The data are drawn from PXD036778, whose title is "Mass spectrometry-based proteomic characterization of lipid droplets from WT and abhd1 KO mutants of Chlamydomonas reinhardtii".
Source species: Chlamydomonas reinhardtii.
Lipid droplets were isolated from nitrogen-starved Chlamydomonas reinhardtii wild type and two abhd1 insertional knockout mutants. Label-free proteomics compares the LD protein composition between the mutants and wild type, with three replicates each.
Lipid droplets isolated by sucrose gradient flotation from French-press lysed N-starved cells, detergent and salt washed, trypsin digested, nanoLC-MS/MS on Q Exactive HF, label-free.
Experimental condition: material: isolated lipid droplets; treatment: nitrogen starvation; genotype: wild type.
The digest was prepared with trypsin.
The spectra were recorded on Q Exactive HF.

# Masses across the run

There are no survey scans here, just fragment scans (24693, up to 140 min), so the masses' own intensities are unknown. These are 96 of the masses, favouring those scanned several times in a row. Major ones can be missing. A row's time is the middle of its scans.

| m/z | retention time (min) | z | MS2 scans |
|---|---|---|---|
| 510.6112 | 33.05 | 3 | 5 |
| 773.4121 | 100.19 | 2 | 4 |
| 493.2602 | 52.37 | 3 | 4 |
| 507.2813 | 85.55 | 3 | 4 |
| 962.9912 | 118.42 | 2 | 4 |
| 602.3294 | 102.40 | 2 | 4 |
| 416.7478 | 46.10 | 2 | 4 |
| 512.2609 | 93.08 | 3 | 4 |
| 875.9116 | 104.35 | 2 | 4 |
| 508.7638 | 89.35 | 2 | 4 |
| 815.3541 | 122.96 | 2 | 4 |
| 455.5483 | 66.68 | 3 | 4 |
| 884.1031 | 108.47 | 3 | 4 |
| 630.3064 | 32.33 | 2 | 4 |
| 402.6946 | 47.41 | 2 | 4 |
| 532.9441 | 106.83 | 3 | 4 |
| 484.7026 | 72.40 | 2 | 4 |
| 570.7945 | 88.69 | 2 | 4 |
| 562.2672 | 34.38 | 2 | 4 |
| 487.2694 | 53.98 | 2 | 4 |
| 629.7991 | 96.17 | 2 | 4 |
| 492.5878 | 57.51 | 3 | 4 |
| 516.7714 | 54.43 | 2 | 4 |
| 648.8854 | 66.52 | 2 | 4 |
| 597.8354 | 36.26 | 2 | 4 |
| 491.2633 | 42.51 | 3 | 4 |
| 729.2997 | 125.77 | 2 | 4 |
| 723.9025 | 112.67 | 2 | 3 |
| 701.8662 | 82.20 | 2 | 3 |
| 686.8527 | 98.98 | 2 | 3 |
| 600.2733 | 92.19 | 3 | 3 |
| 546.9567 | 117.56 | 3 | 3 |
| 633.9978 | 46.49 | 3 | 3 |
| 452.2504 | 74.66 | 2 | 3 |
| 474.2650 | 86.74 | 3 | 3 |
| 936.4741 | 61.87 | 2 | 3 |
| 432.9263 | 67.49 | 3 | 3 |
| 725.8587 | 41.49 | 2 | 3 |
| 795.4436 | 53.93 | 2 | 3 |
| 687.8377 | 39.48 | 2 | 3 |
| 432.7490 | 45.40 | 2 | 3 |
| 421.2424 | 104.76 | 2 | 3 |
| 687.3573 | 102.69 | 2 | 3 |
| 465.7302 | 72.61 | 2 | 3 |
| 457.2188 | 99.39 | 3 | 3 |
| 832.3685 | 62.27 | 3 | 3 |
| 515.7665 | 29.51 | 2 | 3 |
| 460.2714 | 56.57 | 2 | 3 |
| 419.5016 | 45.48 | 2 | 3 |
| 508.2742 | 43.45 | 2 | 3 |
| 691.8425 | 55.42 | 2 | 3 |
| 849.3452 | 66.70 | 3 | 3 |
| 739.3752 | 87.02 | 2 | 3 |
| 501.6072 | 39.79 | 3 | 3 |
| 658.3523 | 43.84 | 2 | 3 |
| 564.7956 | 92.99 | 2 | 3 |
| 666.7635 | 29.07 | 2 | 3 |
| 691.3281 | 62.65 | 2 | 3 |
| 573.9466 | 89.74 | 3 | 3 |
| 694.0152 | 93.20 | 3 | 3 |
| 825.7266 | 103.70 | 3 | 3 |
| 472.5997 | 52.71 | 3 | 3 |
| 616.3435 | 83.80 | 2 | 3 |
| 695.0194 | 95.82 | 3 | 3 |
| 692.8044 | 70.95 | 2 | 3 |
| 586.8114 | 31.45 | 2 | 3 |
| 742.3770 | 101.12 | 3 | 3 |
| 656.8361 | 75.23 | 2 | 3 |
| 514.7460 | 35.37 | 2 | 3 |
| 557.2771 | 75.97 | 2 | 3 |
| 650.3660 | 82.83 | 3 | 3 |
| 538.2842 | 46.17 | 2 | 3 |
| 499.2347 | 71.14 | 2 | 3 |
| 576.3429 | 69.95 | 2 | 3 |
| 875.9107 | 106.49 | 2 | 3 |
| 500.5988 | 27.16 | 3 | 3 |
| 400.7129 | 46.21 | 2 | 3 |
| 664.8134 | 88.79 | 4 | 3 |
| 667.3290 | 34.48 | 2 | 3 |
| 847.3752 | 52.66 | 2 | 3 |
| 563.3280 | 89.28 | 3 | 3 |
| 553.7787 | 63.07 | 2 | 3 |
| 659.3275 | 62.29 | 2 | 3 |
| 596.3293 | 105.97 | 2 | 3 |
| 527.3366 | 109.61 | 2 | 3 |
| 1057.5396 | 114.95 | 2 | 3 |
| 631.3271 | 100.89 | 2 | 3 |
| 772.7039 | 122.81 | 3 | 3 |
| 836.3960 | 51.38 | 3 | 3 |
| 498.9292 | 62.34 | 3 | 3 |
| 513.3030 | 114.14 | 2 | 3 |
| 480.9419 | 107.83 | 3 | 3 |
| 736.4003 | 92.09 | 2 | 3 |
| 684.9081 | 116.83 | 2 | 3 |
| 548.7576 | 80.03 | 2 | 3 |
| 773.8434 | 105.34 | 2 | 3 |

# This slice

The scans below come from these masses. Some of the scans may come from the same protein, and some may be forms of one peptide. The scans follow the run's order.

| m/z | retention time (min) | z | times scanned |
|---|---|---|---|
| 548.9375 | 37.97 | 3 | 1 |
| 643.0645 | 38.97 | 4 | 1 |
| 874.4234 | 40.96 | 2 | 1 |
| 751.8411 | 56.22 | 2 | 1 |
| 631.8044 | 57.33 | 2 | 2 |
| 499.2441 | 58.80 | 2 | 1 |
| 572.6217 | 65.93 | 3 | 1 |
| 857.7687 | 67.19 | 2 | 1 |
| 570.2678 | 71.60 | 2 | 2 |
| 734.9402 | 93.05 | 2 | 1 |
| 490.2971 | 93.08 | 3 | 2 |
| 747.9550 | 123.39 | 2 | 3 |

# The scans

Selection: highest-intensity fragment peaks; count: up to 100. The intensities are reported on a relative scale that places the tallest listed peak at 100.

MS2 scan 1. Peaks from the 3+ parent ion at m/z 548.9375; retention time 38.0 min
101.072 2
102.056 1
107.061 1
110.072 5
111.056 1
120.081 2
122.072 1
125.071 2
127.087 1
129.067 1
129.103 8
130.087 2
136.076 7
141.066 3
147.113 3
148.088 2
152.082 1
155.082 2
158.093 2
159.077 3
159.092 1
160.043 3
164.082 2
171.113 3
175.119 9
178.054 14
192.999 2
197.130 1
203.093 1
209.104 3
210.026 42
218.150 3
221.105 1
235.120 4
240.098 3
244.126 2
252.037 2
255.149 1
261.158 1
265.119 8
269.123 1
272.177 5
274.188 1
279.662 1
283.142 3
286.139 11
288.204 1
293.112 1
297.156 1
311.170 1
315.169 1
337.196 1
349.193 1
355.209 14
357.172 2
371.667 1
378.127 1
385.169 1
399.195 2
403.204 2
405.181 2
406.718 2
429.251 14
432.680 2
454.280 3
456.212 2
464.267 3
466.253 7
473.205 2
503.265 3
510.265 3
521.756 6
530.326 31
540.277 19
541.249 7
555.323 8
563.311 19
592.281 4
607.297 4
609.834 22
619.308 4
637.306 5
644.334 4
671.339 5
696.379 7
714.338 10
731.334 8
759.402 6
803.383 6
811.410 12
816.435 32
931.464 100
Possible sequences:
1. ADVAATGQN(+0.98)GGFTVHAK [0.90]
Source protein: Phospholipid/glycerol acyltransferase domain-containing protein (CHLRE_17g707300v5, A0A2K3CPD5)
Matched peaks: 101.072 (imm(Q)), 110.072 (imm(H)), 120.081 (imm(F)), 129.103 (y1-H2O+), 130.087 (y1-NH3+), 147.113 (y1+), 159.077 (a2+), 218.150 (y2+), 286.139 (b3+), 337.196 (y3-H2O+), 355.209 (y3+), 357.172 (b4+), 454.280 (y4+), 521.756 (y10-NH3++), 555.323 (y5+), 671.339 (y14-H2O++), 714.338 (b8+), 759.402 (y7+), 816.435 (y8+), 931.464 (y9+)

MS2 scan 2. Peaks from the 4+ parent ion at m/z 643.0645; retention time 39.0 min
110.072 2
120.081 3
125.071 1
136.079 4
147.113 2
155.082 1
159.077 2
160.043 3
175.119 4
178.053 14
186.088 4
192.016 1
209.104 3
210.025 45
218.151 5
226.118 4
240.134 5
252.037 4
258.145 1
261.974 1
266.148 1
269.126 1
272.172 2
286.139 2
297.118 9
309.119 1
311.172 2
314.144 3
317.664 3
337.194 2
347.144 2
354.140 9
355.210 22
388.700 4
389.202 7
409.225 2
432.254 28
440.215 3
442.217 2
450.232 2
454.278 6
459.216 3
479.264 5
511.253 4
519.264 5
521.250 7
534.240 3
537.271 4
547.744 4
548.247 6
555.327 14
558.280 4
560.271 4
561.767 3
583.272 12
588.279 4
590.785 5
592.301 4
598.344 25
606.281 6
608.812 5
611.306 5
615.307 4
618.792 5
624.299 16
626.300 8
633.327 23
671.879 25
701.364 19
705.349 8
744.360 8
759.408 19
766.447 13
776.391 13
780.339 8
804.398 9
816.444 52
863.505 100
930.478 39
Against scan 1, the neutral mass is about 924.44 Da heavier. The peaks in common include that scan's y1+, y2+, y3+, y4+, y5+, y7+ and y8+.
Possible sequences:
1. QGQGPAGSDKADVAATGQNGGFTVHAK [0.99]
Source protein: Phospholipid/glycerol acyltransferase domain-containing protein (CHLRE_17g707300v5, A0A2K3CPD5)
Matched peaks: 110.072 (imm(H)), 120.081 (imm(F)), 147.113 (y1+), 186.088 (b2+), 218.151 (y2+), 226.118 (int(GPA)), 286.139 (int(ADV)), 297.118 (b3-NH3+), 314.144 (b3+), 354.140 (b4-NH3+), 355.210 (y3+), 454.278 (y4+), 521.250 (b6-H2O+), 547.744 (b12-H2O++), 548.247 (b12-NH3++), 555.327 (y5+), 558.280 (y11++), 606.281 (b13++), 608.812 (y12++), 759.408 (y7+), 780.339 (b9-H2O+), 816.444 (y8+), 930.478 (y9+)

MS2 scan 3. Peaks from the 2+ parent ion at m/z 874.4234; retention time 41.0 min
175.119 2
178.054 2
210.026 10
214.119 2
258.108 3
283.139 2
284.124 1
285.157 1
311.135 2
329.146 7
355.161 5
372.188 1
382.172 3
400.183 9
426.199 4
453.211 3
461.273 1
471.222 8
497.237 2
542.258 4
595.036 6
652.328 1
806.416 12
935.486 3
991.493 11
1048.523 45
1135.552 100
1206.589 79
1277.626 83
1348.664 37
Possible sequences:
1. AAADAAAASGGQGM(+31.99)AQLVR [0.80]
2. none of these [0.20]
Source protein: Phospholipid/glycerol acyltransferase domain-containing protein (CHLRE_17g707300v5, A0A2K3CPD5), if the peptide is right
Matched peaks: 175.119 (y1+), 214.119 (b3+), 258.108 (int(AAD)), 285.157 (int(AAAA)), 311.135 (b4-H2O+), 329.146 (b4+), 372.188 (a5+), 382.172 (b5-H2O+), 400.183 (b5+), 453.211 (b6-H2O+), 471.222 (b6+), 542.258 (b7+), 806.416 (y7+), 991.493 (y9+), 1048.523 (y10+), 1135.552 (y11+), 1206.589 (y12+), 1277.626 (y13+), 1348.664 (y14+)

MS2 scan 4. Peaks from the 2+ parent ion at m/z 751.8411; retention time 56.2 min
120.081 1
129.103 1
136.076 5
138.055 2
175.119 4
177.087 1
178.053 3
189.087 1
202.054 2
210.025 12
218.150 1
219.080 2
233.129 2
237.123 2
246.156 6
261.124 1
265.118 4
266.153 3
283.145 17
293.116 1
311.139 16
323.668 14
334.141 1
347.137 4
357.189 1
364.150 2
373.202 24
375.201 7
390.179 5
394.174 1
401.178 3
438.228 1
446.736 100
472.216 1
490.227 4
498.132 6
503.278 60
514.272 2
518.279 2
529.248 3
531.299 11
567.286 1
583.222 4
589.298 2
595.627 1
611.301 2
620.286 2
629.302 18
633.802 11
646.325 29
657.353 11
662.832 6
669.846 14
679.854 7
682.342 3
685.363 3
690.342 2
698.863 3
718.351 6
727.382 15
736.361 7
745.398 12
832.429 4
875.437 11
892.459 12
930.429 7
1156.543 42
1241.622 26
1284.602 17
Possible sequences:
1. AM(+15.99)QC(+47.98)LFVDREAR [0.90]
Source protein: Phospholipid/glycerol acyltransferase domain-containing protein (CHLRE_17g707300v5, A0A2K3CPD5)
Matched peaks: 120.081 (imm(F)), 175.119 (y1+), 219.080 (b2+), 246.156 (y2+), 347.137 (b3+), 357.189 (y3-H2O+), 373.202 (y6++), 375.201 (y3+), 401.178 (int(DRE)), 446.736 (y7++), 472.216 (int(DREA)), 498.132 (b4+), 503.278 (y8++), 514.272 (y4-NH3+), 531.299 (y4+), 629.302 (y5-NH3+), 633.802 (y10-H2O++), 646.325 (y5+), 727.382 (y6-H2O+), 745.398 (y6+), 875.437 (y7-NH3+), 892.459 (y7+), 1156.543 (y9+), 1284.602 (y10+)

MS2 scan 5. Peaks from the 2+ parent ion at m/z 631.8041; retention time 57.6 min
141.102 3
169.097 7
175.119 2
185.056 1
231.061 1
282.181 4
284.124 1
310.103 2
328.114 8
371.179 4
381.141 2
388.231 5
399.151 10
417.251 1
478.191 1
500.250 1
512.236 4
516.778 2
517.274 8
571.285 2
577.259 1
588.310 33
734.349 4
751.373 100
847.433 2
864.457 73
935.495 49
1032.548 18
Possible sequences:
1. DDPALYAENVR [0.99]
Source protein: Phospholipid/glycerol acyltransferase domain-containing protein (CHLRE_17g707300v5, A0A2K3CPD5)
Matched peaks: 141.102 (int(PA-CO)), 169.097 (int(PA)), 175.119 (y1+), 231.061 (b2+), 282.181 (int(PAL)), 284.124 (int(DPA)), 310.103 (b3-H2O+), 328.114 (b3+), 381.141 (b4-H2O+), 388.231 (y3+), 399.151 (b4+), 478.191 (int(YAEN)), 500.250 (y4-NH3+), 512.236 (b5+), 516.778 (y9++), 517.274 (y4+), 571.285 (y5-NH3+), 588.310 (y5+), 734.349 (y6-NH3+), 751.373 (y6+), 847.433 (y7-NH3+), 864.457 (y7+), 935.495 (y8+), 1032.548 (y9+)

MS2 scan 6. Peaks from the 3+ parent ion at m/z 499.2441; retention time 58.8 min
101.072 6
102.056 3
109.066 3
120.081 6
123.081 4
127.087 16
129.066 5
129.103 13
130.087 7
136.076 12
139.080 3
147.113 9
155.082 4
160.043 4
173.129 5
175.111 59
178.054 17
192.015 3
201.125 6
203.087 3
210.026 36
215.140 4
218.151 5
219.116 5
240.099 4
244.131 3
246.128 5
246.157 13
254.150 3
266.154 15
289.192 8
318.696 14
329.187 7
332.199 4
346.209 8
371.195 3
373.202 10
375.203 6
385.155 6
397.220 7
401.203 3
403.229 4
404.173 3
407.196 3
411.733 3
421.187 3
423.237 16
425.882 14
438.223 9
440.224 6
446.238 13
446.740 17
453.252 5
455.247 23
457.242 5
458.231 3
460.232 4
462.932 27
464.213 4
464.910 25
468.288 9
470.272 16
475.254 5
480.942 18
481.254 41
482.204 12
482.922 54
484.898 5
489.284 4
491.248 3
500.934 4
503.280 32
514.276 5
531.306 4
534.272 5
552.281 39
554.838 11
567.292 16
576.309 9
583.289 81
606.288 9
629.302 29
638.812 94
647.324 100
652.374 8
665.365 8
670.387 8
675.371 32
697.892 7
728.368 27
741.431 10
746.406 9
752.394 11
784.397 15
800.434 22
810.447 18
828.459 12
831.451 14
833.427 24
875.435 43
Relative to scan 4, the neutral mass is about 6.96 Da lighter. Recurring here: scan 4's y2+, y3+, y4+, y6++, y7++ and y8++.
Possible sequences:
1. AMQC(+57.02)LFVDREAR [0.99]
Source protein: Phospholipid/glycerol acyltransferase domain-containing protein (CHLRE_17g707300v5, A0A2K3CPD5)
Matched peaks: 101.072 (imm(Q)), 102.056 (imm(E)), 120.081 (imm(F)), 203.087 (b2+), 246.157 (y2+), 266.154 (y4++), 373.202 (y6++), 375.203 (y3+), 438.223 (y7-NH3++), 446.740 (y7++), 475.254 (int(LFVD)), 503.280 (y8++), 514.276 (y4-NH3+), 531.306 (y4+), 583.289 (y9++), 629.302 (y5-NH3+), 638.812 (y10-NH3++), 647.324 (y10++), 728.368 (y6-NH3+), 875.435 (y7-NH3+)

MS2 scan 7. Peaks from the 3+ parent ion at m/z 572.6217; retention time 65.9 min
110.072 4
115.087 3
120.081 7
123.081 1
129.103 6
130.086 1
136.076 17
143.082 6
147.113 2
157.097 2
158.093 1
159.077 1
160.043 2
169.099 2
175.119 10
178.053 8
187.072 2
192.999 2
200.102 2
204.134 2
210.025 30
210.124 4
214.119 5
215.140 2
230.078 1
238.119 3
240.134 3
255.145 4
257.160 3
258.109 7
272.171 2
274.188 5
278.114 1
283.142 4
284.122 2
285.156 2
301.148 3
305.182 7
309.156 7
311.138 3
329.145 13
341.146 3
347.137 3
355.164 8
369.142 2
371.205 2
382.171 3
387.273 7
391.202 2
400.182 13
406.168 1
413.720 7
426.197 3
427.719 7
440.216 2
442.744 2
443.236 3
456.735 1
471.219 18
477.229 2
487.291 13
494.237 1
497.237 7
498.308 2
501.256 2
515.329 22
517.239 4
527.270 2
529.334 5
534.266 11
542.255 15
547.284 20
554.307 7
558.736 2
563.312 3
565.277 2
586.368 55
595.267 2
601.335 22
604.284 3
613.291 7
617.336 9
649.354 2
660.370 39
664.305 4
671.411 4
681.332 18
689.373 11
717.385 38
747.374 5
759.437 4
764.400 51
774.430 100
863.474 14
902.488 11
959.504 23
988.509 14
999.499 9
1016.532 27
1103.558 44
Possible sequences:
1. AAADAAAASGGQGMAQLVR [0.99]
Source protein: Phospholipid/glycerol acyltransferase domain-containing protein (CHLRE_17g707300v5, A0A2K3CPD5)
Matched peaks: 115.087 (a2+), 143.082 (b2+), 158.093 (y1-NH3+), 159.077 (int(AS)), 175.119 (y1+), 187.072 (int(AD)), 200.102 (int(AQ)), 214.119 (b3+), 257.160 (y2-NH3+), 258.109 (int(AAD)), 274.188 (y2+), 285.156 (int(AAAA)), 311.138 (b4-H2O+), 329.145 (b4+), 382.171 (b5-H2O+), 387.273 (y3+), 400.182 (b5+), 443.236 (y8-NH3++), 471.219 (b6+), 498.308 (y4-NH3+), 515.329 (y4+), 542.255 (b7+), 586.368 (y5+), 613.291 (b8+), 774.430 (y7+), 902.488 (y8+), 959.504 (y9+), 999.499 (y10-NH3+), 1016.532 (y10+), 1103.558 (y11+)

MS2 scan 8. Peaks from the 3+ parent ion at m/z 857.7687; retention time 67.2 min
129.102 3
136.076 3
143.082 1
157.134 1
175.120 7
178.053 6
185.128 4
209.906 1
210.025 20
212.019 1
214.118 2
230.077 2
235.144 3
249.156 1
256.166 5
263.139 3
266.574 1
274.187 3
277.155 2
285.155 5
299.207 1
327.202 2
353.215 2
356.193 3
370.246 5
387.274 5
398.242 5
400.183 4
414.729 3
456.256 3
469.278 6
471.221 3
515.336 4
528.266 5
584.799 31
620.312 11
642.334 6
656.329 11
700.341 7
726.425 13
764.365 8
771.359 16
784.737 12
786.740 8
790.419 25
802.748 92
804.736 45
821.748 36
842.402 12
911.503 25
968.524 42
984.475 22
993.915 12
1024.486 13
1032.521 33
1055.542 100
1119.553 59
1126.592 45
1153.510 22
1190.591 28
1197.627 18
Compared with scan 7, this peptide measures about 855.44 Da heavier. Shared peaks include that scan's y1+, y2+, y3+ and y4+.
Possible sequences:
1. LAAAAAEGGKAAADAAAASGGQGM(+15.99)AQLVR [0.99]
Source protein: Phospholipid/glycerol acyltransferase domain-containing protein (CHLRE_17g707300v5, A0A2K3CPD5)
Matched peaks: 157.134 (a2+), 175.120 (y1+), 185.128 (b2+), 214.118 (int(AAA)), 256.166 (b3+), 274.187 (y2+), 285.155 (int(AAAA)), 299.207 (a4+), 327.202 (b4+), 370.246 (y3-NH3+), 387.274 (y3+), 398.242 (b5+), 456.256 (b11++), 469.278 (b6+), 515.336 (y4+), 584.799 (b14++), 620.312 (b15++), 726.425 (y7-CH4SO+), 790.419 (y7+), 911.503 (b11+), 968.524 (y10-CH4SO+), 984.475 (b24-H2O++), 1032.521 (y10+), 1119.553 (y11+), 1126.592 (y12-CH4SO+), 1190.591 (y12+), 1197.627 (y13-CH4SO+)

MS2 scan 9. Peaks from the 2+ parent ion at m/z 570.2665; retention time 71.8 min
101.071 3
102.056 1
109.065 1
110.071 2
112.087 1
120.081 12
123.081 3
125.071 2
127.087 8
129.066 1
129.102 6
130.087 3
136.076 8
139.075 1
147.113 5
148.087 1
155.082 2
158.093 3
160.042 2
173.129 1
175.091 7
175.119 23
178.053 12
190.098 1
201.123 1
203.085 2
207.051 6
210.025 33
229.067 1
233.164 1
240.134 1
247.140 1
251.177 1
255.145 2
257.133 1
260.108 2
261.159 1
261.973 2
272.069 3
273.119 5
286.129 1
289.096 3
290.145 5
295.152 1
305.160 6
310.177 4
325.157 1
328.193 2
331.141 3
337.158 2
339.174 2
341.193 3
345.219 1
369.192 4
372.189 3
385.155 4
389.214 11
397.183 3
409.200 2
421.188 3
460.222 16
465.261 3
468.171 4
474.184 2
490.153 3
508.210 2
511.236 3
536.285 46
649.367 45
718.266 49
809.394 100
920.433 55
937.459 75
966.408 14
Possible sequences:
1. AMQC(+57.02)LFVDR [0.90]
Source protein: Phospholipid/glycerol acyltransferase domain-containing protein (CHLRE_17g707300v5, A0A2K3CPD5)
Matched peaks: 101.071 (imm(Q)), 112.087 (imm(R-NH3)), 120.081 (imm(F)), 158.093 (y1-NH3+), 175.091 (a2+), 175.119 (y1+), 203.085 (b2+), 233.164 (int(LF-CO)), 260.108 (int(MQ)), 261.159 (int(LF)), 273.119 (y2-NH3+), 289.096 (int(QC(+57.02))), 290.145 (y2+), 331.141 (b3+), 372.189 (y3-NH3+), 389.214 (y3+), 421.188 (int(C(+57.02)LF)), 460.222 (y7-H2O++), 536.285 (y4+), 649.367 (y5+), 809.394 (y6+), 920.433 (y7-NH3+), 937.459 (y7+)

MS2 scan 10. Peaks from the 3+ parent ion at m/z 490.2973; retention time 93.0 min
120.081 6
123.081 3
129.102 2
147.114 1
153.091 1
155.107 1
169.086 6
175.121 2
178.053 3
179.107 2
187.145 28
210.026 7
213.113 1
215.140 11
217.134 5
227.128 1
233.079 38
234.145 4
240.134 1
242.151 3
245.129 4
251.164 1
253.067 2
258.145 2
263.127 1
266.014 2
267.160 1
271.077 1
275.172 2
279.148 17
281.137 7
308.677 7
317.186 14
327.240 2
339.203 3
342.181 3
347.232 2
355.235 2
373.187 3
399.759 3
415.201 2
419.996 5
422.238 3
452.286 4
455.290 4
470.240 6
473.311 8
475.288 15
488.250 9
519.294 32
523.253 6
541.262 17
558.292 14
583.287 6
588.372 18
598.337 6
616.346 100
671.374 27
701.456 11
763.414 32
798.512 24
Possible sequences:
1. KEVSNLPLIGAISK [0.99]
Source protein: Phospholipid/glycerol acyltransferase domain-containing protein (CHLRE_17g707300v5, A0A2K3CPD5)
Matched peaks: 129.102 (y1-H2O+), 147.114 (y1+), 234.145 (y2+), 240.134 (b2-H2O+), 242.151 (int(IGA)), 258.145 (b2+), 339.203 (b3-H2O+), 347.232 (y3+), 355.235 (int(LIGA)), 399.759 (y8++), 452.286 (int(PLIGA)), 475.288 (y5+), 541.262 (b5-NH3+), 558.292 (b5+), 588.372 (y6+), 671.374 (b6+), 701.456 (y7+), 798.512 (y8+)

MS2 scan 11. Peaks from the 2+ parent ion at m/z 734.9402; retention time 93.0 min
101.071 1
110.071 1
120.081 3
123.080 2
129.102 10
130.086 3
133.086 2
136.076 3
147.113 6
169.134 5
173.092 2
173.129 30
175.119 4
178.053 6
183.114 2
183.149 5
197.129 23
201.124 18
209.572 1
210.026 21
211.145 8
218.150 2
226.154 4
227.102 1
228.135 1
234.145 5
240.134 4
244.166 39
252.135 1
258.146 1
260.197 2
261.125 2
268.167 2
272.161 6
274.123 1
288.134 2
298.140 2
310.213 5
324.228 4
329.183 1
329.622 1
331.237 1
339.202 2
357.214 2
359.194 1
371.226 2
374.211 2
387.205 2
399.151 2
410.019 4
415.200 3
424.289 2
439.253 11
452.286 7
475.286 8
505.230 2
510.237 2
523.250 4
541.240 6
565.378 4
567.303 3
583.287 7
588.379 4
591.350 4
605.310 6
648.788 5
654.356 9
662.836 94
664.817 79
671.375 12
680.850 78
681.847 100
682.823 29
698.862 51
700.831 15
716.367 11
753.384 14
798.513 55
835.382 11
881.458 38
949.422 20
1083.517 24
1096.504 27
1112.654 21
The same neutral mass as scan 10, in a different charge state and at about the same time. Shared peaks include that scan's b2+, b6+, y1+, y2+, y5+, y6+ and y8+.
Possible sequences:
1. KEVSNLPLIGAISK [0.90]
Source protein: Phospholipid/glycerol acyltransferase domain-containing protein (CHLRE_17g707300v5, A0A2K3CPD5)
Matched peaks: 129.102 (y1-H2O+), 130.086 (y1-NH3+), 147.113 (y1+), 234.145 (y2+), 240.134 (b2-H2O+), 258.146 (b2+), 339.202 (b3-H2O+), 357.214 (b3+), 475.286 (y5+), 588.379 (y6+), 654.356 (b6-NH3+), 671.375 (b6+), 798.513 (y8+), 1112.654 (y11+)

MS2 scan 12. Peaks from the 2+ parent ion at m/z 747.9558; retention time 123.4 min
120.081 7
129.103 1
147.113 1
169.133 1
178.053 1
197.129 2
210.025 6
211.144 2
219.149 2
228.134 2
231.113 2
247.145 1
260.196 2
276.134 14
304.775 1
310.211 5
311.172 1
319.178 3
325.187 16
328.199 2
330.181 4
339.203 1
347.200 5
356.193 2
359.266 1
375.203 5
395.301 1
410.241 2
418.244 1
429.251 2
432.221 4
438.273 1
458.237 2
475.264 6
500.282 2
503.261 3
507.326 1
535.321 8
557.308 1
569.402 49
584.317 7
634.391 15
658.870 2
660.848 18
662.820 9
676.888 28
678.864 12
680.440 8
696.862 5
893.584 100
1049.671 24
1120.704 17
Possible sequences:
1. GAFVAGVPVQPLVLK [0.99]
Source protein: Phospholipid/glycerol acyltransferase domain-containing protein (CHLRE_17g707300v5, A0A2K3CPD5)
Matched peaks: 120.081 (imm(F)), 129.103 (y1-H2O+), 147.113 (y1+), 169.133 (int(VP-CO)), 197.129 (int(VP)), 211.144 (int(PL)), 219.149 (int(FV-CO)), 228.134 (int(VQ)), 247.145 (int(FV)), 260.196 (y2+), 276.134 (b3+), 310.211 (int(PLV)), 325.187 (int(PVQ)), 339.203 (int(QPL)), 359.266 (y3+), 375.203 (b4+), 438.273 (int(VQPL)), 475.264 (a6+), 503.261 (b6+), 535.321 (int(PVQPL)), 569.402 (y5+), 584.317 (b7-H2O+), 634.391 (int(PVQPLV)), 680.440 (y6-NH3+), 893.584 (y8+), 1049.671 (y10+), 1120.704 (y11+)

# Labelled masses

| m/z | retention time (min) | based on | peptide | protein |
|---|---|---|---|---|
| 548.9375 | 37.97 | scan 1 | ADVAATGQN(+0.98)GGFTVHAK | Phospholipid/glycerol acyltransferase domain-containing protein (A0A2K3CPD5) |
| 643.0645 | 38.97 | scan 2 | QGQGPAGSDKADVAATGQNGGFTVHAK | Phospholipid/glycerol acyltransferase domain-containing protein (A0A2K3CPD5) |
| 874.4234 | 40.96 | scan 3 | AAADAAAASGGQGM(+31.99)AQLVR (uncertain) | Phospholipid/glycerol acyltransferase domain-containing protein (A0A2K3CPD5), if the peptide is right |
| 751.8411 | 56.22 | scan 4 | AM(+15.99)QC(+47.98)LFVDREAR | Phospholipid/glycerol acyltransferase domain-containing protein (A0A2K3CPD5) |
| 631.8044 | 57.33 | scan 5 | DDPALYAENVR | Phospholipid/glycerol acyltransferase domain-containing protein (A0A2K3CPD5) |
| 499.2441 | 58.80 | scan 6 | AMQC(+57.02)LFVDREAR | Phospholipid/glycerol acyltransferase domain-containing protein (A0A2K3CPD5) |
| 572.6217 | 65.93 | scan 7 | AAADAAAASGGQGMAQLVR | Phospholipid/glycerol acyltransferase domain-containing protein (A0A2K3CPD5) |
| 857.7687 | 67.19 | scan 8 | LAAAAAEGGKAAADAAAASGGQGM(+15.99)AQLVR | Phospholipid/glycerol acyltransferase domain-containing protein (A0A2K3CPD5) |
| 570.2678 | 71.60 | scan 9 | AMQC(+57.02)LFVDR | Phospholipid/glycerol acyltransferase domain-containing protein (A0A2K3CPD5) |
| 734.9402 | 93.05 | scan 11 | KEVSNLPLIGAISK | Phospholipid/glycerol acyltransferase domain-containing protein (A0A2K3CPD5) |
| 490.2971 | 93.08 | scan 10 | KEVSNLPLIGAISK | Phospholipid/glycerol acyltransferase domain-containing protein (A0A2K3CPD5) |
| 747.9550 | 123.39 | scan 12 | GAFVAGVPVQPLVLK | Phospholipid/glycerol acyltransferase domain-containing protein (A0A2K3CPD5) |

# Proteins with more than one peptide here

- Scans 1, 2, 4, 5, 6, 7, 8, 9, 10, 11 and 12: 9 peptides of Phospholipid/glycerol acyltransferase domain-containing protein (CHLRE_17g707300v5, A0A2K3CPD5). These scans cover residues 156-210, 246-260, 307-317 and 358-384 of its 386 residues. Scan 3 may belong here too.